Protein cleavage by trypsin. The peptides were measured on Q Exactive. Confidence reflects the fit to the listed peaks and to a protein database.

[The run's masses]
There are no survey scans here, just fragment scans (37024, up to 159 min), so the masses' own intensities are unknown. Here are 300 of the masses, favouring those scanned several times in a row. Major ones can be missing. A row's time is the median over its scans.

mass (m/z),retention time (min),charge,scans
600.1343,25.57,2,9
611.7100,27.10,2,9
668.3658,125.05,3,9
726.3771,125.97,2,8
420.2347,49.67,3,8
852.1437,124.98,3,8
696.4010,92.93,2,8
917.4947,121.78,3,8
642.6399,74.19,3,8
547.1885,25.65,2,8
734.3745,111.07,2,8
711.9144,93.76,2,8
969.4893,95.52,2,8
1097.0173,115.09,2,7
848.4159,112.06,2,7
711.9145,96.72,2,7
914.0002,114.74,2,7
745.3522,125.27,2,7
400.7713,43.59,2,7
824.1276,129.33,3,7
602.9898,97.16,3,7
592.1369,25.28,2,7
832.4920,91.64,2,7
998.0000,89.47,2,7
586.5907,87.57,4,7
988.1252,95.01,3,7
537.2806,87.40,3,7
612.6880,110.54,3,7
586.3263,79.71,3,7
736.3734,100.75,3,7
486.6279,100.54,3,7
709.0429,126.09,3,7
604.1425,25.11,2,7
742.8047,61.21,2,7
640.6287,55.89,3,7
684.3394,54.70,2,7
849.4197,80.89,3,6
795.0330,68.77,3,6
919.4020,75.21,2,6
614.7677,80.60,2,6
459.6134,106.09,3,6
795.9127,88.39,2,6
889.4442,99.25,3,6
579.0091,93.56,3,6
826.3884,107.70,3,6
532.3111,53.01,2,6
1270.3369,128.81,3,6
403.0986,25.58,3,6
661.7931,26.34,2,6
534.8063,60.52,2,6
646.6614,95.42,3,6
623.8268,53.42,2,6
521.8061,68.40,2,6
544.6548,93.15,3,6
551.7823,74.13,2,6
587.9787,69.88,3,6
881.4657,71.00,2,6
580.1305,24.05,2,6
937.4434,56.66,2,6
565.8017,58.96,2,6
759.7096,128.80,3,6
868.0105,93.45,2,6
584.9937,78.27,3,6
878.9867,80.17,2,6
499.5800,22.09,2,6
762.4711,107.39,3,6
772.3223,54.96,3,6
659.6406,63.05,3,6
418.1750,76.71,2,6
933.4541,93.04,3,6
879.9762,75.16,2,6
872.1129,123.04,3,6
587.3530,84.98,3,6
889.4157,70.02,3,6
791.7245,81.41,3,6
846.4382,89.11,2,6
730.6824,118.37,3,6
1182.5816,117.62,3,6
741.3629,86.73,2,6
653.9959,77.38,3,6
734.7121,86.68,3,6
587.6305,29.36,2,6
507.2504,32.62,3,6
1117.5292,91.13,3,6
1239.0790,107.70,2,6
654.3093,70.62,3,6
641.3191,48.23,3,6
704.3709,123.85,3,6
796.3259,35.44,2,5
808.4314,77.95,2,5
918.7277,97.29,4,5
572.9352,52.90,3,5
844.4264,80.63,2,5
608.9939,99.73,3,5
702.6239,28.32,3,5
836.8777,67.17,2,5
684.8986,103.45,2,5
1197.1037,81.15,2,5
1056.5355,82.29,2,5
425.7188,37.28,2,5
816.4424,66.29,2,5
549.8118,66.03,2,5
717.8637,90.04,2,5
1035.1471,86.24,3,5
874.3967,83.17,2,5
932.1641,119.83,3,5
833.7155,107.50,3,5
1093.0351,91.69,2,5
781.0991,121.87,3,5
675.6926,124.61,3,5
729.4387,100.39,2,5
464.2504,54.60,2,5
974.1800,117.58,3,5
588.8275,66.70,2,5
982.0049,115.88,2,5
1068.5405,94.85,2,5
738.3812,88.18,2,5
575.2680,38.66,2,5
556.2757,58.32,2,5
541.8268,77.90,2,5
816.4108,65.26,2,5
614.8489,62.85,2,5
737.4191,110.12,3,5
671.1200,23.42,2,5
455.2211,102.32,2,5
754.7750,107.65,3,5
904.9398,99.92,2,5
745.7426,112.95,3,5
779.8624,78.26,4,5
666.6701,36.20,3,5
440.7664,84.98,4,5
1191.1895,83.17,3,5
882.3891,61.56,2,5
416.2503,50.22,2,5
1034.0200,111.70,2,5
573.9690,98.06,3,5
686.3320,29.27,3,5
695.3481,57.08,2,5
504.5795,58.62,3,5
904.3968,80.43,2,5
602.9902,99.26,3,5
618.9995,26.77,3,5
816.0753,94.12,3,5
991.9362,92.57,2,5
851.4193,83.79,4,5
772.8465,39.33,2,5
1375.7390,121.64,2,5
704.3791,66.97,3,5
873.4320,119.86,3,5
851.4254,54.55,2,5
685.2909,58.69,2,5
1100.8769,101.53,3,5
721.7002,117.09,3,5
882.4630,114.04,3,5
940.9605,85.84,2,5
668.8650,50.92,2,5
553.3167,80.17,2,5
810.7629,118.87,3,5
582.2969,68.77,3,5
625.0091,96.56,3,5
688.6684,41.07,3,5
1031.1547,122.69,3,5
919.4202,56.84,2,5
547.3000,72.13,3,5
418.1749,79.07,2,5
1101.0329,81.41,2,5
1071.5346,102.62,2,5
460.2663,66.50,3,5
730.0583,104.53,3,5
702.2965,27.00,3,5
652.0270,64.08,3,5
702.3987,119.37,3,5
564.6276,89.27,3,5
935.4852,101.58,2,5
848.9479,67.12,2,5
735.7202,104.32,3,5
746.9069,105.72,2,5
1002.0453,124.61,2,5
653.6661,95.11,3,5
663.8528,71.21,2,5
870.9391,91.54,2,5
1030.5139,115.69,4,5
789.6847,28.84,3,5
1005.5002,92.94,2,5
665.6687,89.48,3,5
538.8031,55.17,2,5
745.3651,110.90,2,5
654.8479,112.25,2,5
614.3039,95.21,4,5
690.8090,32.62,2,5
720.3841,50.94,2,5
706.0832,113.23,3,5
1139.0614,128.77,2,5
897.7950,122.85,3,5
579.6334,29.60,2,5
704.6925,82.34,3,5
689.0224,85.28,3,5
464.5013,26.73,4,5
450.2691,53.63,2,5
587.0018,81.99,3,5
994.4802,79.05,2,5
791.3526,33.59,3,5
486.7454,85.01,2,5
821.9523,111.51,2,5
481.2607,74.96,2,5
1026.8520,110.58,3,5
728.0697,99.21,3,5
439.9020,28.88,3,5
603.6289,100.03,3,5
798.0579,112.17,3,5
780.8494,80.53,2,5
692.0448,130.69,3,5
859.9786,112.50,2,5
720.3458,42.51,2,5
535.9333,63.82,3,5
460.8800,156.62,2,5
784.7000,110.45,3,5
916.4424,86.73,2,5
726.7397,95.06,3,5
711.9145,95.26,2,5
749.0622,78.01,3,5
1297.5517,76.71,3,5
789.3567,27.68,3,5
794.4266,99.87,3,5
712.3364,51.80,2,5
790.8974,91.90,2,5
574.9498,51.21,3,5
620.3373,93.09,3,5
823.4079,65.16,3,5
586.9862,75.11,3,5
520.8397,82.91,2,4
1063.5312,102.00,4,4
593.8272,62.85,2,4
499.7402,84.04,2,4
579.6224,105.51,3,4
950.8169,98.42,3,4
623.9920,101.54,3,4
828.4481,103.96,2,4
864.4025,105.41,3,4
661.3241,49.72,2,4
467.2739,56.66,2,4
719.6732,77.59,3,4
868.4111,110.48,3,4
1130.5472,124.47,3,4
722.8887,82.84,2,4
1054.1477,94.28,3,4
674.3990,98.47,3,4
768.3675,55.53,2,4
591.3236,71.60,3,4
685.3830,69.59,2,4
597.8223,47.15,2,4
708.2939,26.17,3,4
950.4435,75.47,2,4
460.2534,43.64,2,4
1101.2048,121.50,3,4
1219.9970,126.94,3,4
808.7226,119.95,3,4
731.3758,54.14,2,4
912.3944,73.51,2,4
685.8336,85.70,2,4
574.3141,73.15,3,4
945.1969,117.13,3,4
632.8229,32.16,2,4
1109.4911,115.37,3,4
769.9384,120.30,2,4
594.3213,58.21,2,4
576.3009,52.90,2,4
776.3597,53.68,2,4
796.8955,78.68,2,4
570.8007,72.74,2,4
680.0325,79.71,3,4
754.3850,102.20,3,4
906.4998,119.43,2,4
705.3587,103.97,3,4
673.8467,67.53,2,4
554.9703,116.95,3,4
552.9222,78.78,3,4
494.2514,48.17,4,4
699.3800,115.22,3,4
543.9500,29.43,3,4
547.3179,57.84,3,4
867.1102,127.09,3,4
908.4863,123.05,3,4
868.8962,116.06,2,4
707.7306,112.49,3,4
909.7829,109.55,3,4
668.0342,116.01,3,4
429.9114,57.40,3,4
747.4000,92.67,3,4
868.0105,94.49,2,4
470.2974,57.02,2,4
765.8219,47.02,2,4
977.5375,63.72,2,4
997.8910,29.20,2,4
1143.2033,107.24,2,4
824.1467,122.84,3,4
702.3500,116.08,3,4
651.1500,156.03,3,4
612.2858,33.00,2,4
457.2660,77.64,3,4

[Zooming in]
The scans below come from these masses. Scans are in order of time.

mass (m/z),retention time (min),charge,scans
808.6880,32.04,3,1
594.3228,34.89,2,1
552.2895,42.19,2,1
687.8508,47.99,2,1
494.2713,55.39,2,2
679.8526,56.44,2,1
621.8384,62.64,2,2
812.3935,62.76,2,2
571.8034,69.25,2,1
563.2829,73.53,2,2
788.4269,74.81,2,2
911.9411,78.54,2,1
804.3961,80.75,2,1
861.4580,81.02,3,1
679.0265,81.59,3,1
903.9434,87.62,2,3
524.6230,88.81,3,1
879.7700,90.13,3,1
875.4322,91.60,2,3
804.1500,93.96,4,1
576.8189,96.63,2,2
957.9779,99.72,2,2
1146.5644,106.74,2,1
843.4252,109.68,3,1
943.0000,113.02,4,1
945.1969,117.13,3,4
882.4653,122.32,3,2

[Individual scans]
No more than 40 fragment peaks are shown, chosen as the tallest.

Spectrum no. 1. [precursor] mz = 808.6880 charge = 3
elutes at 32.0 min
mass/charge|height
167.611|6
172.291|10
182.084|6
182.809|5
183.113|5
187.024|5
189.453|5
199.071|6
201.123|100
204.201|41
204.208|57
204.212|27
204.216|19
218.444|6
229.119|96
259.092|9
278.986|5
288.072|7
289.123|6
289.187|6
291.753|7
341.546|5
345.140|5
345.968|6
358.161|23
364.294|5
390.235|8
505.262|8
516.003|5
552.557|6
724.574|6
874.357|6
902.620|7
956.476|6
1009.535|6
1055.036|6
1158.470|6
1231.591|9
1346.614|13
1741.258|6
Fragment ions: y3 = 289.187 | y4 = 390.235 | y5 = 505.262 | y9 = 956.476 | y12 = 1231.591 | y13 = 1346.614 | b2 = 229.119 | b3 = 358.161 | a2 = 201.123 | int. EE = 259.092
Interpretation: VEESSNGM(+15.99)EVDSSTTNHVDTAAK, probability 90%

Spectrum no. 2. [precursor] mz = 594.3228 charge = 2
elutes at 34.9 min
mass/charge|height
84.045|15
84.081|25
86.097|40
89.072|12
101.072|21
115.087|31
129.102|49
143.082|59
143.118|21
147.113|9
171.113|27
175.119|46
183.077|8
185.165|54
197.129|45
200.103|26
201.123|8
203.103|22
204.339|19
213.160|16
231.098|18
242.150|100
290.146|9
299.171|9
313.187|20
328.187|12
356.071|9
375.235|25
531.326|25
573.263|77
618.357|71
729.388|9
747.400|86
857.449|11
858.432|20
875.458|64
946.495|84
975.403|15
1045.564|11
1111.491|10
Fragment ions: y1 = 175.119 | y3 = 375.235 | y5 = 531.326 | y6 = 618.357 | y7 = 747.400 | y8 = 875.458 | y9 = 946.495 | y10 = 1045.564 | b2 = 143.082 | b3 = 242.150 | b4 = 313.187 | y7-H2O = 729.388 | y8-H2O = 857.449 | y8-NH3 = 858.432 | a2 = 115.087 | int. AV-CO = 143.118 | int. AV = 171.113 | int. AQ = 200.103 | int. VT = 201.123 | int. VAQ = 299.171 | imm(E-H2O) = 84.045 | imm(Q) = 101.072
Interpretation: AAVAQESGVTVR, probability 99%

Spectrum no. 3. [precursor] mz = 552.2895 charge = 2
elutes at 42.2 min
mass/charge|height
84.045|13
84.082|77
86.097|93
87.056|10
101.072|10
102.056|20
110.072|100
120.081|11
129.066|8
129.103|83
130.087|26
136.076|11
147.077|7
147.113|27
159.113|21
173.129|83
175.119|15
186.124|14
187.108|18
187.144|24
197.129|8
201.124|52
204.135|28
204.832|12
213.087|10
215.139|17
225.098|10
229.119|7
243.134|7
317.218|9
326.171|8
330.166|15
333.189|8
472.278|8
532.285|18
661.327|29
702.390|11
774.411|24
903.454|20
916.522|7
Fragment ions: y1 = 175.119 | y3 = 333.189 | y5 = 532.285 | y6 = 661.327 | y7 = 774.411 | y8 = 903.454 | b2 = 201.124 | b3 = 330.166 | a2 = 173.129 | imm(E-H2O) = 84.045 | imm(L/I) = 86.097 | imm(Q) = 101.072 | imm(E) = 102.056
Interpretation: SLEIEAQASR, probability 99%

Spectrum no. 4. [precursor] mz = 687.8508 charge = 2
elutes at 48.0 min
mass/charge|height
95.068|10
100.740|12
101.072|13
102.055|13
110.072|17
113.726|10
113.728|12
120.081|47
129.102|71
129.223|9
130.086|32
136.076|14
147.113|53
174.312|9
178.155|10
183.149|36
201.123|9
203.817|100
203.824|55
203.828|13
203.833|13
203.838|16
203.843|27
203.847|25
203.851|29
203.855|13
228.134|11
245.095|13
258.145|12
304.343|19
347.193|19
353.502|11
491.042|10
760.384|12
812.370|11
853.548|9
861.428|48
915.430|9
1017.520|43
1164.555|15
Fragment ions: y1 = 147.113 | y3 = 347.193 | y7 = 760.384 | y8 = 861.428 | y10 = 1017.520 | y11 = 1164.555 | b9 = 915.430 | y1-H2O = 129.102 | y1-NH3 = 130.086 | y2-H2O = 258.145 | a2 = 183.149 | imm(E) = 102.055
Interpretation: LPM(+15.99)GVTGENLAEK, probability 99%

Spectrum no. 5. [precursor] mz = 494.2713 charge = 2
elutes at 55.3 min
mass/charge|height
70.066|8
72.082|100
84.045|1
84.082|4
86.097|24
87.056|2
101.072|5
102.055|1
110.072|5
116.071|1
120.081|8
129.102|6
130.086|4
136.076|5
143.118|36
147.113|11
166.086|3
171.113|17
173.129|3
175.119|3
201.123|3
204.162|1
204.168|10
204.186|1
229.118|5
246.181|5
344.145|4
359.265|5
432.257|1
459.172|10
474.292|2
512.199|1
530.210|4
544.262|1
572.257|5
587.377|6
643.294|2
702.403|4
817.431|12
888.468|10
Fragment ions: y1 = 147.113 | y2 = 246.181 | y3 = 359.265 | y4 = 474.292 | y5 = 587.377 | y6 = 702.403 | y7 = 817.431 | y8 = 888.468 | b2 = 171.113 | y1-H2O = 129.102 | y1-NH3 = 130.086 | a2 = 143.118 | int. DL-CO = 201.123 | int. DL = 229.118 | int. DDL = 344.145 | int. DDLD = 459.172 | imm(V) = 72.082 | imm(K-NH3) = 84.082 | imm(L/I) = 86.097
Interpretation: VADDLDLVK, probability 99%

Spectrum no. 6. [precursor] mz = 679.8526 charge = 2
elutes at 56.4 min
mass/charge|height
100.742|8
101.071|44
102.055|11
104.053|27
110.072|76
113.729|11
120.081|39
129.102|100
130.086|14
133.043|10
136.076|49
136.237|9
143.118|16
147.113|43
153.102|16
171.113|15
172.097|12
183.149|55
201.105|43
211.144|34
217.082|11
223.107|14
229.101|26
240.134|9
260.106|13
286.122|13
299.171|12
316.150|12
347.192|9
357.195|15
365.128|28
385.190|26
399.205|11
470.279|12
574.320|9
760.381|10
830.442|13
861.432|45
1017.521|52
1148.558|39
Relative to scan 4, this peptide measures about 16.00 Da lighter. Shared peaks include that scan's y1, y3, y7, y8 and y10. Moved by the same mass: that scan's y11 to 1148.558.
Fragment ions: y1 = 147.113 | y3 = 347.192 | y5 = 574.320 | y7 = 760.381 | y8 = 861.432 | y10 = 1017.521 | y11 = 1148.558 | b2 = 211.144 | b4 = 399.205 | y1-H2O = 129.102 | y1-NH3 = 130.086 | a2 = 183.149 | int. PMG = 286.122 | int. NLA = 299.171 | int. PMGV = 385.190 | imm(E) = 102.055 | imm(M) = 104.053
Interpretation: LPMGVTGENLAEK, probability 99%

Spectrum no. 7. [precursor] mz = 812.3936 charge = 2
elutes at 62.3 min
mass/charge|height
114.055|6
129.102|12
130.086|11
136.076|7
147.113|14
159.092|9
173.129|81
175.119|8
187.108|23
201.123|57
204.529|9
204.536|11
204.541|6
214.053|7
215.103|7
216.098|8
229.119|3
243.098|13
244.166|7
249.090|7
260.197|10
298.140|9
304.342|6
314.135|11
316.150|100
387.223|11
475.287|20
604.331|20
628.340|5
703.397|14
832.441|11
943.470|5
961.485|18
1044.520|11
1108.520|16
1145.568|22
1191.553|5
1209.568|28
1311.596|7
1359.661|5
Fragment ions: y1 = 147.113 | y2 = 260.197 | y4 = 475.287 | y5 = 604.331 | y6 = 703.397 | y7 = 832.441 | y8 = 961.485 | y9 = 1108.520 | y10 = 1209.568 | b2 = 201.123 | b3 = 316.150 | y1-H2O = 129.102 | y1-NH3 = 130.086 | y8-H2O = 943.470 | y9-CH4SO = 1044.520 | y10-CH4SO = 1145.568 | y10-H2O = 1191.553 | y12-CH4SO = 1359.661 | b3-H2O = 298.140 | a2 = 173.129 | int. DV-CO = 187.108 | int. DV = 215.103 | int. SQ = 216.098 | int. LD = 229.119 | int. TM(+15.99) = 249.090
Interpretation: SLDVTM(+15.99)EEVESQIK, probability 99%

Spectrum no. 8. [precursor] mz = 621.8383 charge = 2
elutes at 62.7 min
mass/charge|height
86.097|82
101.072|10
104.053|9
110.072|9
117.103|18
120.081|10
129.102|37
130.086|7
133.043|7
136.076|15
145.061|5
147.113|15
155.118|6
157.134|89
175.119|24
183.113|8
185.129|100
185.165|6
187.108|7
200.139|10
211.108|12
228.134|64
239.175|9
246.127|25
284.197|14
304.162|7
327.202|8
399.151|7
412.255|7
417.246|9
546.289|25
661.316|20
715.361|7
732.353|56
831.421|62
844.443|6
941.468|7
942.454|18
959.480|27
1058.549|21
Fragment ions: y1 = 175.119 | y2 = 304.162 | y3 = 417.246 | y4 = 546.289 | y5 = 661.316 | y6 = 732.353 | y7 = 831.421 | y8 = 959.480 | y9 = 1058.549 | b2 = 185.129 | b3 = 284.197 | b4 = 412.255 | y8-H2O = 941.468 | y8-NH3 = 942.454 | a2 = 157.134 | int. VQ-CO = 200.139 | int. VQ = 228.134 | int. VQV = 327.202 | imm(L/I) = 86.097 | imm(Q) = 101.072
Interpretation: AIVQVADELER, probability 99%

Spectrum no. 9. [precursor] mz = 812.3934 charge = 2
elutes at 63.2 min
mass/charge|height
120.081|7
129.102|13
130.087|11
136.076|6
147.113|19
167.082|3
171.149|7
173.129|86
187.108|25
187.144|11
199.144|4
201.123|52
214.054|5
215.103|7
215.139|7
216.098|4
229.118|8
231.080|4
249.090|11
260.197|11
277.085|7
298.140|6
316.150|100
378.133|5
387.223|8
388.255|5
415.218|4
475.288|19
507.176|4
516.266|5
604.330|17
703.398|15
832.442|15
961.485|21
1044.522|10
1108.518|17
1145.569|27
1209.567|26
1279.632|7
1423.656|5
The same precursor as scan 7. The peaks in common include scan 7's y2, y4, y5, y6, y7, y8, y9 and y10.
Fragment ions: y1 = 147.113 | y2 = 260.197 | y3 = 388.255 | y4 = 475.288 | y5 = 604.330 | y6 = 703.398 | y7 = 832.442 | y8 = 961.485 | y9 = 1108.518 | y10 = 1209.567 | y12 = 1423.656 | b2 = 201.123 | b3 = 316.150 | b4 = 415.218 | b5 = 516.266 | y1-H2O = 129.102 | y1-NH3 = 130.087 | y9-CH4SO = 1044.522 | y10-CH4SO = 1145.569 | b3-H2O = 298.140 | a2 = 173.129 | a4 = 387.223 | int. DV-CO = 187.108 | int. DV = 215.103 | int. SQ = 216.098 | int. LD = 229.118 | int. TM(+15.99)-H2O = 231.080 | int. TM(+15.99) = 249.090 | int. M(+15.99)E = 277.085 | int. TM(+15.99)E = 378.133 | int. TM(+15.99)EE = 507.176
Interpretation: SLDVTM(+15.99)EEVESQIK, probability 99%

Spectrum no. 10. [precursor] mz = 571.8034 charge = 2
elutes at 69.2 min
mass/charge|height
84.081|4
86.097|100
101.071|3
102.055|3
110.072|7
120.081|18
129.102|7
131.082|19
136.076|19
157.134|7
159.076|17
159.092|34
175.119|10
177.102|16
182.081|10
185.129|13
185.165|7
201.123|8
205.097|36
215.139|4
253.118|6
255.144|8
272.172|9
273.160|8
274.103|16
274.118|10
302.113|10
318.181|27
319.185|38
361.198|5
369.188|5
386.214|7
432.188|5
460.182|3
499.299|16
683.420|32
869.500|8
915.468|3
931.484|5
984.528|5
Fragment ions: y1 = 175.119 | y2 = 272.172 | y3 = 386.214 | y4 = 499.299 | y6 = 683.420 | y7 = 869.500 | y8 = 984.528 | b2 = 159.076 | b3 = 274.103 | b4 = 460.182 | y2-NH3 = 255.144 | y3-NH3 = 369.188 | a2 = 131.082 | a4 = 432.188 | int. LA-CO = 157.134 | int. LA = 185.129 | int. DW-CO = 274.118 | int. DW = 302.113 | imm(L/I) = 86.097 | imm(W) = 159.092
Interpretation: SADWLAINPR, probability 99%

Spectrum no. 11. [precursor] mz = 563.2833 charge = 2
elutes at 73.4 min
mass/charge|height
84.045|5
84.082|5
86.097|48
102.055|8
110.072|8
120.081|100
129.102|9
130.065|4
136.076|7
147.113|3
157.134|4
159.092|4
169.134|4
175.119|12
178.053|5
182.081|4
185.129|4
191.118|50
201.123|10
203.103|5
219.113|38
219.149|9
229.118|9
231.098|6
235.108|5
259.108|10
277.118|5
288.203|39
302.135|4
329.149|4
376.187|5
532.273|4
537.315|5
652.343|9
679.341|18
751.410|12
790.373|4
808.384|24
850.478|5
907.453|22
Fragment ions: y1 = 175.119 | y2 = 288.203 | y4 = 532.273 | y5 = 679.341 | y6 = 808.384 | y7 = 907.453 | b2 = 219.113 | y6-H2O = 790.373 | a2 = 191.118 | int. VE-CO = 201.123 | int. VE = 229.118 | int. EF-H2O = 259.108 | int. EF = 277.118 | int. FVE = 376.187 | imm(E-H2O) = 84.045 | imm(L/I) = 86.097 | imm(E) = 102.055 | imm(F) = 120.081
Interpretation: AFVEFEDLR, probability 99%

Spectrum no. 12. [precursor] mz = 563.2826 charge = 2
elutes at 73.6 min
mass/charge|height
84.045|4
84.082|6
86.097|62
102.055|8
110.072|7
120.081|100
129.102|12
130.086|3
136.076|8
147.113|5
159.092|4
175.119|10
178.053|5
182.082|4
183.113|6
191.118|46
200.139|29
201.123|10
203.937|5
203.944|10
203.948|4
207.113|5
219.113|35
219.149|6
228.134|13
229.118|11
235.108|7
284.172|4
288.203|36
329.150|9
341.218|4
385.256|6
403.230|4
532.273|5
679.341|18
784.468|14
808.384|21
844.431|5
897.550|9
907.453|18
Same precursor as scan 11 and at about the same time. Shared peaks include scan 11's b2, y1, y2, y4, y5, y6 and y7.
Fragment ions: y1 = 175.119 | y2 = 288.203 | y3 = 403.230 | y4 = 532.273 | y5 = 679.341 | y6 = 808.384 | y7 = 907.453 | b2 = 219.113 | a2 = 191.118 | int. VE-CO = 201.123 | int. VE = 229.118 | imm(E-H2O) = 84.045 | imm(L/I) = 86.097 | imm(E) = 102.055 | imm(F) = 120.081
Interpretation: AFVEFEDLR, probability 99%

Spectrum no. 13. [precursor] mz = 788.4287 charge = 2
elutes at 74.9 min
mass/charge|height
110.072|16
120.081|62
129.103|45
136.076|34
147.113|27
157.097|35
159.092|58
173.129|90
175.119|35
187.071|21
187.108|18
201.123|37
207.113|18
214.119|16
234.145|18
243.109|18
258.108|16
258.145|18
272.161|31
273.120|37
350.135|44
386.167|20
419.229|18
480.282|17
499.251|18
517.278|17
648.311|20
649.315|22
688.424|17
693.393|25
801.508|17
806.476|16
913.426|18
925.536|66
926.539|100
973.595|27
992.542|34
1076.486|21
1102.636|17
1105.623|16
Fragment ions: y1 = 147.113 | y6 = 688.424 | y7 = 801.508 | y9 = 973.595 | y10 = 1102.636 | b2 = 157.097 | a2 = 129.103 | a3 = 258.145
Interpretation: VGESTETALTVLVEK, probability 90%
Probably co-isolated: VNQELGEIGGVFVSK, 2+, precursor 788.43. Ions: b2 = 214.119 | y2 = 234.145 | y4 = 480.282 | y7 = 693.393 | y8 = 806.476 | y10 = 992.542 | y11 = 1105.623

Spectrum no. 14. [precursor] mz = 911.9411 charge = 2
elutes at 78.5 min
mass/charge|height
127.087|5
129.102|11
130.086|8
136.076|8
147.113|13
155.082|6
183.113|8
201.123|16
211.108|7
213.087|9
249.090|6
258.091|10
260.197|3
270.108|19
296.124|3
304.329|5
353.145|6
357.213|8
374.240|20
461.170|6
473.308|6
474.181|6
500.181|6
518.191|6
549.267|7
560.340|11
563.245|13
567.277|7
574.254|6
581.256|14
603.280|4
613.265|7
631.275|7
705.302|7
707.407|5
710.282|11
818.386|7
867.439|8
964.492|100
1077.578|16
Fragment ions: y1 = 147.113 | y2 = 260.197 | y3 = 374.240 | y4 = 473.308 | y5 = 560.340 | y6 = 707.407 | y7 = 867.439 | y8 = 964.492 | y9 = 1077.578 | y1-H2O = 129.102 | y1-NH3 = 130.086 | y3-NH3 = 357.213 | b2-H2O = 211.108 | b6-H2O = 581.256 | a2 = 201.123 | int. GP-CO = 127.087 | int. GP = 155.082 | int. PD = 213.087 | int. TM(+15.99) = 249.090 | int. PC(+57.02) = 258.091 | int. GPD = 270.108 | int. PDTM(+15.99) = 461.170 | int. PDTM(+15.99)I = 574.254 | int. PC(+57.02)FSVN = 705.302
Interpretation: EVGPDTM(+15.99)IPC(+57.02)FSVNLK, probability 99%

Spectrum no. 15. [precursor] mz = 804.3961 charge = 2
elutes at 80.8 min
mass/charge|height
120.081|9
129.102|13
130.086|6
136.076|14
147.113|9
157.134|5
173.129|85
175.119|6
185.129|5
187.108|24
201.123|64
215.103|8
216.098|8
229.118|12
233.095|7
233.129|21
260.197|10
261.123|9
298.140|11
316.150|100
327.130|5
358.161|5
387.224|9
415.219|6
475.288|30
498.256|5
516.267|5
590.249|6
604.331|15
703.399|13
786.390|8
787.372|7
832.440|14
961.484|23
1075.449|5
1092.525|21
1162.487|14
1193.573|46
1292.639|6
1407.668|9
Compared with scan 9, this peptide measures about 15.99 Da lighter. The peaks in common include that scan's b5, y1, y2, y4, y5, y6, y7 and y8. Moved by the same mass: scan 9's y9 to 1092.525, y10 to 1193.573, y12 to 1407.668.
Fragment ions: y1 = 147.113 | y2 = 260.197 | y4 = 475.288 | y5 = 604.331 | y6 = 703.399 | y7 = 832.440 | y8 = 961.484 | y9 = 1092.525 | y10 = 1193.573 | y11 = 1292.639 | y12 = 1407.668 | b2 = 201.123 | b3 = 316.150 | b4 = 415.219 | b5 = 516.267 | y1-H2O = 129.102 | y1-NH3 = 130.086 | b3-H2O = 298.140 | b5-H2O = 498.256 | a2 = 173.129 | a4 = 387.224 | int. DV-CO = 187.108 | int. DV = 215.103 | int. SQ = 216.098 | int. LD = 229.118 | int. TM = 233.095 | int. EEV = 358.161
Interpretation: SLDVTMEEVESQIK, probability 99%

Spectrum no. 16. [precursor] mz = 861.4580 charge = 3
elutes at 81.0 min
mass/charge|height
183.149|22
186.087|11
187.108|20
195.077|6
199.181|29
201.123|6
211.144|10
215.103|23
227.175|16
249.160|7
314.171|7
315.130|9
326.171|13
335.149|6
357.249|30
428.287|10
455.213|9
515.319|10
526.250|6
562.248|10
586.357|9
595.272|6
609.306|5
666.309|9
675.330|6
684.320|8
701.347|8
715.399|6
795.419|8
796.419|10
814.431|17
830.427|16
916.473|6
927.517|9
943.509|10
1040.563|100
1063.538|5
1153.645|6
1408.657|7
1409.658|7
Fragment ions: y3 = 357.249 | y4 = 428.287 | y5 = 515.319 | y6 = 586.357 | y7 = 715.399 | y8 = 830.427 | y9 = 943.509 | y10 = 1040.563 | y11 = 1153.645 | b2 = 227.175 | b8 = 814.431 | b9 = 927.517 | y5-H2O++ = 249.160 | b8-H2O = 796.419 | a2 = 199.181 | int. IP-CO = 183.149 | int. GQ = 186.087 | int. SI = 201.123 | int. IP = 211.144 | int. GQE = 315.130 | int. PLD = 326.171 | int. PLDE = 455.213 | int. PLDEA = 526.250
Interpretation: LITDSGQVLGQETSIPLDEASAPLK, probability 99%

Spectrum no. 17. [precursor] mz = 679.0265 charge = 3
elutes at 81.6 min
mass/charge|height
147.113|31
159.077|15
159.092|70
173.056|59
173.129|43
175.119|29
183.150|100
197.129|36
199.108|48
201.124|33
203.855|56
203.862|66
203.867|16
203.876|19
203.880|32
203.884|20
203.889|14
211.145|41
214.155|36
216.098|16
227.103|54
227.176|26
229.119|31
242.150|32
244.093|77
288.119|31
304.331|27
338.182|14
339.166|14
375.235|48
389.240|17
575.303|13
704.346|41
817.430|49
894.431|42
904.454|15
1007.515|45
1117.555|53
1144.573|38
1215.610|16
Fragment ions: y1 = 175.119 | y3 = 375.235 | y7 = 894.431 | y8 = 1007.515 | y9 = 1144.573 | y10 = 1215.610 | b2 = 211.145 | y16-NH3++ = 904.454 | a2 = 183.150
Interpretation: LPPEVGNLAHLQEFDISR, probability 90%

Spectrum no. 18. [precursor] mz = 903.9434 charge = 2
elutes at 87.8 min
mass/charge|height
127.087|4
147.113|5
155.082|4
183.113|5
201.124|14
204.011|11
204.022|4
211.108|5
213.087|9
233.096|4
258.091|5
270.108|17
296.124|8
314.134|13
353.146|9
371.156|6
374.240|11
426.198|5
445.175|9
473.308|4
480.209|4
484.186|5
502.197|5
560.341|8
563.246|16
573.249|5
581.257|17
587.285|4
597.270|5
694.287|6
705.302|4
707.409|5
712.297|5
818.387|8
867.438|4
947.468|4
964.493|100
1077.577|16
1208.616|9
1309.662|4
Against scan 14, this peptide measures about 16.00 Da lighter. The peaks in common include scan 14's y1, y3, y4, y5, y6, y7, y8 and y9.
Fragment ions: y1 = 147.113 | y3 = 374.240 | y4 = 473.308 | y5 = 560.341 | y6 = 707.409 | y7 = 867.438 | y8 = 964.493 | y9 = 1077.577 | y10 = 1208.616 | y11 = 1309.662 | y8-NH3 = 947.468 | b2-H2O = 211.108 | b5-H2O = 480.209 | b6-H2O = 581.257 | b7-H2O = 712.297 | a2 = 201.124 | int. GP-CO = 127.087 | int. GP = 155.082 | int. PD = 213.087 | int. TM = 233.096 | int. PC(+57.02) = 258.091 | int. GPD = 270.108 | int. PDT-H2O = 296.124 | int. PDT = 314.134 | int. GPDT = 371.156 | int. PDTM = 445.175 | int. PC(+57.02)FSVN = 705.302
Interpretation: EVGPDTMIPC(+57.02)FSVNLK, probability 99%

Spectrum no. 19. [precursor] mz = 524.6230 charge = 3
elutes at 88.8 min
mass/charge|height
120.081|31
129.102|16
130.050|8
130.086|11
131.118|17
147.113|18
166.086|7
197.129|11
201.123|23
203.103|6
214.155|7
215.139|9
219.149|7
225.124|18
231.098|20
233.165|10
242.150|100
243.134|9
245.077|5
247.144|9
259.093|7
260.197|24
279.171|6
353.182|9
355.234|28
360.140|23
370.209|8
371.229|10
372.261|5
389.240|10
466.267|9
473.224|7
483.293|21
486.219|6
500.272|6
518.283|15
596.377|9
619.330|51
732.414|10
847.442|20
Fragment ions: y1 = 147.113 | y2 = 260.197 | y3 = 389.240 | y4 = 518.283 | y5 = 619.330 | y6 = 732.414 | y7 = 847.442 | b2 = 242.150 | b3 = 355.234 | b4 = 483.293 | b5 = 596.377 | y1-H2O = 129.102 | y1-NH3 = 130.086 | y3-H2O = 371.229 | y4-H2O = 500.272 | b2-NH3 = 225.124 | b4-NH3 = 466.267 | a2 = 214.155 | int. IT-H2O = 197.129 | int. TE-CO = 203.103 | int. IT = 215.139 | int. TE = 231.098 | int. LE = 243.134 | int. ED = 245.077 | int. EE = 259.093 | int. TEE = 360.140 | int. QIQ = 370.209 | int. ITEE = 473.224 | int. QLED = 486.219
Interpretation: LQIQLEDITEELK, probability 99%

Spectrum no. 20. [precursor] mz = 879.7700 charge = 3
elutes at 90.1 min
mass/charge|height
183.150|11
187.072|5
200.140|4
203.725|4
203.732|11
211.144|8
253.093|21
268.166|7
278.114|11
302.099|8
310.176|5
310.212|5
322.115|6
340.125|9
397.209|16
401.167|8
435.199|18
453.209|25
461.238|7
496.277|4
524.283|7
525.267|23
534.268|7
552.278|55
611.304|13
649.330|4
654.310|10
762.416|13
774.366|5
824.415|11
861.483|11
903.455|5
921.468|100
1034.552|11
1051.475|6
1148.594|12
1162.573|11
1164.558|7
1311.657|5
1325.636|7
Fragment ions: y2 = 310.176 | y3 = 397.209 | y5 = 525.267 | y6 = 654.310 | y8 = 824.415 | y9 = 921.468 | y9++ = 461.238 | y10 = 1034.552 | b2 = 253.093 | b3 = 340.125 | b4 = 453.209 | b5 = 552.278 | b6 = 649.330 | b7 = 762.416 | b8 = 861.483 | b10++ = 524.283 | b11 = 1162.573 | b12 = 1325.636 | b22++ = 1164.558 | y9-H2O = 903.455 | b3-H2O = 322.115 | b4-H2O = 435.199 | b5-H2O = 534.268 | int. PI-CO = 183.150 | int. GE = 187.072 | int. PI = 211.144 | int. LPG = 268.166 | int. GED = 302.099 | int. LVP = 310.212 | int. VGED = 401.167 | int. PIVGE = 496.277 | int. PIVGED = 611.304
Interpretation: DHSLVPIVGEDYYDLPGLEGASYK, probability 90%

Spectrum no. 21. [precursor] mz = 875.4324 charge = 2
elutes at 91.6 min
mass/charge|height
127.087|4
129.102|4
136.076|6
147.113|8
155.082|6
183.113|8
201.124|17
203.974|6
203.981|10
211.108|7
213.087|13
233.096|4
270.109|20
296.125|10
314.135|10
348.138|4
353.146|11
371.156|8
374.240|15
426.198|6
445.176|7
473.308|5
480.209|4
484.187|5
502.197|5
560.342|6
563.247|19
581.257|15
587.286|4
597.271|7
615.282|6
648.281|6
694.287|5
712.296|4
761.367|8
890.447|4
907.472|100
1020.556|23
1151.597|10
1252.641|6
Compared with scan 18, this peptide measures about 57.02 Da lighter. Shared peaks include scan 18's y1, y3, y4 and y5. Moved by the same mass: that scan's y8 to 907.472, y9 to 1020.556, y10 to 1151.597, y11 to 1252.641.
Fragment ions: y1 = 147.113 | y3 = 374.240 | y4 = 473.308 | y5 = 560.342 | y8 = 907.472 | y9 = 1020.556 | y10 = 1151.597 | y11 = 1252.641 | y1-H2O = 129.102 | y8-NH3 = 890.447 | b2-H2O = 211.108 | b5-H2O = 480.209 | b6-H2O = 581.257 | b7-H2O = 712.296 | a2 = 201.124 | int. GP-CO = 127.087 | int. GP = 155.082 | int. PD = 213.087 | int. TM = 233.096 | int. GPD = 270.109 | int. PDT-H2O = 296.125 | int. PDT = 314.135 | int. PCF = 348.138 | int. GPDT = 371.156 | int. PDTM = 445.176 | int. PCFSVN = 648.281
Interpretation: EVGPDTMIPCFSVNLK, probability 99%

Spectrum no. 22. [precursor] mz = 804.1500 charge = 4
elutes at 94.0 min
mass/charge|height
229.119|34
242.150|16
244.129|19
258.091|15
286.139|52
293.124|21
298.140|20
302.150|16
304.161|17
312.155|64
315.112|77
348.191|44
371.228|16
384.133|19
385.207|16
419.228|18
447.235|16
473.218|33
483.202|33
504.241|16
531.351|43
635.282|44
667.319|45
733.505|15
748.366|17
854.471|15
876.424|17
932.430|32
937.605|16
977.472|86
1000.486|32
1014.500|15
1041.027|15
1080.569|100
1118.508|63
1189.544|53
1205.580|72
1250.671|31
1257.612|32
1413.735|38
Fragment ions: y5 = 531.351 | y8 = 854.471 | y10 = 1080.569 | y12 = 1250.671 | y13 = 1413.735 | b3 = 315.112 | y8-NH3++ = 419.228 | b4-H2O = 384.133 | b5-H2O = 483.202 | int. SVG = 244.129 | int. GLD = 286.139 | int. FPG = 302.150 | int. ISF = 348.191 | int. VGLD = 385.207 | int. PGFEHV = 667.319
Interpretation: GPC(+57.02)SVGLDISFPGFEHVYGIPEHADSLALK picked at isotope +1, probability 60%

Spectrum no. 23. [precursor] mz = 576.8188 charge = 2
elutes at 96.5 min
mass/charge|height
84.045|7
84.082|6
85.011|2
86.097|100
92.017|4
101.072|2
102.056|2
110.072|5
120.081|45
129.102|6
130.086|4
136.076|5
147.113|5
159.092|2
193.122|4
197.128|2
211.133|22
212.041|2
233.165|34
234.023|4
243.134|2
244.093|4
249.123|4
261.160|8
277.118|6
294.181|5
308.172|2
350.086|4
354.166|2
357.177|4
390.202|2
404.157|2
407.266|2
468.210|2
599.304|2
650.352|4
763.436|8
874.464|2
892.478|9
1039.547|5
Fragment ions: y1 = 147.113 | y2 = 294.181 | y3 = 407.266 | y5 = 650.352 | y6 = 763.436 | y7 = 892.478 | y8 = 1039.547 | b2 = 261.160 | b3 = 390.202 | y1-H2O = 129.102 | y1-NH3 = 130.086 | y7-H2O = 874.464 | a2 = 233.165 | int. EI = 243.134 | int. EN = 244.093 | int. FE-CO = 249.123 | int. FE = 277.118 | int. IEN = 357.177 | imm(E-H2O) = 84.045 | imm(K-NH3) = 84.082 | imm(L/I) = 86.097 | imm(E) = 102.056 | imm(F) = 120.081
Interpretation: IFEIENLFK, probability 99%

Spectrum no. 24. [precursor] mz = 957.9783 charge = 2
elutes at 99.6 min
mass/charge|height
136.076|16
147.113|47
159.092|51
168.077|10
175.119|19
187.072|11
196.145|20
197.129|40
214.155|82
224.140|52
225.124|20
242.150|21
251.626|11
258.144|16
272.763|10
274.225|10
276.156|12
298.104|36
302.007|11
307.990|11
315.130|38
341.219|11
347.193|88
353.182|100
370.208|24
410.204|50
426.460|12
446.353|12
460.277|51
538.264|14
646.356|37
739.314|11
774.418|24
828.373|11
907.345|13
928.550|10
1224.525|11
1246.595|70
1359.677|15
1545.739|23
Fragment ions: y1 = 147.113 | y2 = 276.156 | y3 = 347.193 | y4 = 460.277 | y5 = 646.356 | y6 = 774.418 | y10 = 1246.595 | y11 = 1359.677 | y13 = 1545.739 | b2 = 242.150 | b3 = 370.208 | y2-H2O = 258.144 | b2-H2O = 224.140 | b2-NH3 = 225.124 | b3-NH3 = 353.182 | b4-NH3 = 410.204 | b5-H2O = 538.264 | a2 = 214.155 | int. GE = 187.072 | int. QGE = 315.130 | imm(W) = 159.092
Interpretation: QLQGEIDDLEQWIAEK, probability 99%

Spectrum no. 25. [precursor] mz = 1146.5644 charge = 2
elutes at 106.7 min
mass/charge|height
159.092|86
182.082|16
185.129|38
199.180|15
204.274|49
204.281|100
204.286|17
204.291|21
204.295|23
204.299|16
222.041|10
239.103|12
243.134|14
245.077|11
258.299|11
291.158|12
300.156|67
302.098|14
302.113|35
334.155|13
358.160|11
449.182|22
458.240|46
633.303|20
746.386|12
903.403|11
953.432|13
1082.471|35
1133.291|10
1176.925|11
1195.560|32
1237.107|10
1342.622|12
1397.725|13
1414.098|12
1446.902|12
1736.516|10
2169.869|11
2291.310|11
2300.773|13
Fragment ions: nothing assigned
Interpretation: no reliable match

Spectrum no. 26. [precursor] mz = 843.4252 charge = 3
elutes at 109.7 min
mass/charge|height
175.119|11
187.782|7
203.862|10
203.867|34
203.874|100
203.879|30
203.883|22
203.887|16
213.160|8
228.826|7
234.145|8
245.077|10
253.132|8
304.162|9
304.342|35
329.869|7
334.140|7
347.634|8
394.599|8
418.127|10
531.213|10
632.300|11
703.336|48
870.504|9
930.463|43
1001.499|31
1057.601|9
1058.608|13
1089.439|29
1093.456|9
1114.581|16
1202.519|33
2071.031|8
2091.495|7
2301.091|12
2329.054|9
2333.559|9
Fragment ions: y1 = 175.119 | y2 = 304.162 | y5 = 632.300 | y6 = 703.336 | y8 = 930.463 | y9 = 1001.499 | y10 = 1114.581 | b3 = 418.127 | b4 = 531.213 | b9 = 1089.439 | b10 = 1202.519
Interpretation: (+42.01)-MDEIEDKGELLVIANLAEQAER, probability 99%

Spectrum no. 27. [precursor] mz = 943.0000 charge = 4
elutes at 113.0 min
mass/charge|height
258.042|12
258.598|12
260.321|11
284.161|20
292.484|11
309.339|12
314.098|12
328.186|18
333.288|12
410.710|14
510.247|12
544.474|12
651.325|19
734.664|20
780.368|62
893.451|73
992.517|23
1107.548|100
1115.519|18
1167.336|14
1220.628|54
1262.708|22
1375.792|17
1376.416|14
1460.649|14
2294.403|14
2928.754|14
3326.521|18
Fragment ions: y11 = 1262.708 | y12 = 1375.792 | b5 = 651.325 | b6 = 780.368 | b7 = 893.451 | b8 = 992.517 | b9 = 1107.548 | b10 = 1220.628 | int. IVD = 328.186
Interpretation: VWDHLEIVDLLDSEDTTNLALLTRPELGITFTK picked at isotope +1, probability 90%

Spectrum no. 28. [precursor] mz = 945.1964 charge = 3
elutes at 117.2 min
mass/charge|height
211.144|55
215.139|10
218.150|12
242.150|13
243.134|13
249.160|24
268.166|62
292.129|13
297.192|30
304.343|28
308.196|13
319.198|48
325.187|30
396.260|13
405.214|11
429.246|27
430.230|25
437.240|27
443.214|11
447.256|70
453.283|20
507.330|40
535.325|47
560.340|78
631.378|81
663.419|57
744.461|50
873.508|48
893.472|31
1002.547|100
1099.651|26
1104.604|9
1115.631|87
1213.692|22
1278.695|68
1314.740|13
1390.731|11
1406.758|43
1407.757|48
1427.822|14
Fragment ions: y2 = 218.150 | y3 = 319.198 | y4 = 447.256 | y5 = 560.340 | y6 = 631.378 | y7 = 744.461 | y8 = 873.508 | y9 = 1002.547 | y10 = 1115.631 | y11 = 1278.695 | y12 = 1406.758 | b2 = 211.144 | b3 = 268.166 | b6 = 535.325 | b7 = 663.419 | b11 = 1099.651 | b12 = 1213.692 | b13 = 1314.740 | b14 = 1427.822 | y4-H2O = 429.246 | y4-NH3 = 430.230 | a6 = 507.330 | int. TL = 215.139 | int. LQ = 242.150 | int. LE = 243.134 | int. QY = 292.129 | int. PPL = 308.196 | int. LGPG = 325.187 | int. PGLK = 396.260 | int. LQY = 405.214 | int. PPLE = 437.240 | int. EEIA = 443.214 | y12 isotope = 1407.757
Interpretation: PLGPGLKPPLENTLQYLEEIAIQTAK, probability 99%

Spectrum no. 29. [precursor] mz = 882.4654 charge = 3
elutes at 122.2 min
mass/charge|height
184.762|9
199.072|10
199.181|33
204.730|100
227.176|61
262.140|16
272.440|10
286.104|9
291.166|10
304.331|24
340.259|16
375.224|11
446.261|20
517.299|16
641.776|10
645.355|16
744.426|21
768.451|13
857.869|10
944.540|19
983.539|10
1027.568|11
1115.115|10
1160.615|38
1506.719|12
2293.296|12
Fragment ions: y2 = 262.140 | y3 = 375.224 | y4 = 446.261 | y5 = 517.299 | y6 = 645.355 | y7 = 744.426 | y9 = 944.540 | y11 = 1160.615 | b2 = 227.176 | b3 = 340.259 | b7 = 768.451 | b10 = 1027.568 | a2 = 199.181
Interpretation: ILLLDEATSALDTESESIVQAALDK, probability 99%

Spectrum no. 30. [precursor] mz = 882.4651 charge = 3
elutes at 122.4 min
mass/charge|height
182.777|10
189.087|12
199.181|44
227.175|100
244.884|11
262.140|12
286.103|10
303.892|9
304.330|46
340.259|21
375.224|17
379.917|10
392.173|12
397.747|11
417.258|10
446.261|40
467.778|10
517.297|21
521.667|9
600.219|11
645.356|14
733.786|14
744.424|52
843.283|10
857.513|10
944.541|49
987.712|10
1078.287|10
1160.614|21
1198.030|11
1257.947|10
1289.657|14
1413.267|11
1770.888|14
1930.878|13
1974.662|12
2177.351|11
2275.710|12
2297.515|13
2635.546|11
Same precursor as scan 29 and at about the same time. The peaks in common include scan 29's y2, y3, y4, y5, y6, y7, y9 and y11.
Fragment ions: y2 = 262.140 | y3 = 375.224 | y4 = 446.261 | y5 = 517.297 | y6 = 645.356 | y7 = 744.424 | y8 = 857.513 | y9 = 944.541 | y11 = 1160.614 | y12 = 1289.657 | b2 = 227.175 | b3 = 340.259 | a2 = 199.181 | int. TS = 189.087
Interpretation: ILLLDEATSALDTESESIVQAALDK, probability 99%

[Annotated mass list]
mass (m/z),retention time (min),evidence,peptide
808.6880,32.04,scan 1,VEESSNGM(+15.99)EVDSSTTNHVDTAAK
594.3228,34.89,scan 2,AAVAQESGVTVR
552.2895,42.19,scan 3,SLEIEAQASR
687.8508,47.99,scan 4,LPM(+15.99)GVTGENLAEK
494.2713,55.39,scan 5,VADDLDLVK
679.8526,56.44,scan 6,LPMGVTGENLAEK
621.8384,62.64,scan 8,AIVQVADELER
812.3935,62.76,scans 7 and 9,SLDVTM(+15.99)EEVESQIK
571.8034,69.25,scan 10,SADWLAINPR
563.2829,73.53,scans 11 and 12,AFVEFEDLR
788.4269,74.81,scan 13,VGESTETALTVLVEK
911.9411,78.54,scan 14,EVGPDTM(+15.99)IPC(+57.02)FSVNLK
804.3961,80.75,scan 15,SLDVTMEEVESQIK
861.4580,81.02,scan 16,LITDSGQVLGQETSIPLDEASAPLK
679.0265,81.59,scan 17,LPPEVGNLAHLQEFDISR
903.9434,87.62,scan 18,EVGPDTMIPC(+57.02)FSVNLK
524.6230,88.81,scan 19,LQIQLEDITEELK
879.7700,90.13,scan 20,DHSLVPIVGEDYYDLPGLEGASYK
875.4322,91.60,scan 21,EVGPDTMIPCFSVNLK
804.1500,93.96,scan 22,GPC(+57.02)SVGLDISFPGFEHVYGIPEHADSLALK picked at isotope +1 (uncertain)
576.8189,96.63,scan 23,IFEIENLFK
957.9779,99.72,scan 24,QLQGEIDDLEQWIAEK
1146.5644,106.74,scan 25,unassigned
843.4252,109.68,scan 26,(+42.01)-MDEIEDKGELLVIANLAEQAER
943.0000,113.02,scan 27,VWDHLEIVDLLDSEDTTNLALLTRPELGITFTK picked at isotope +1
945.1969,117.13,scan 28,PLGPGLKPPLENTLQYLEEIAIQTAK
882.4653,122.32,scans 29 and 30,ILLLDEATSALDTESESIVQAALDK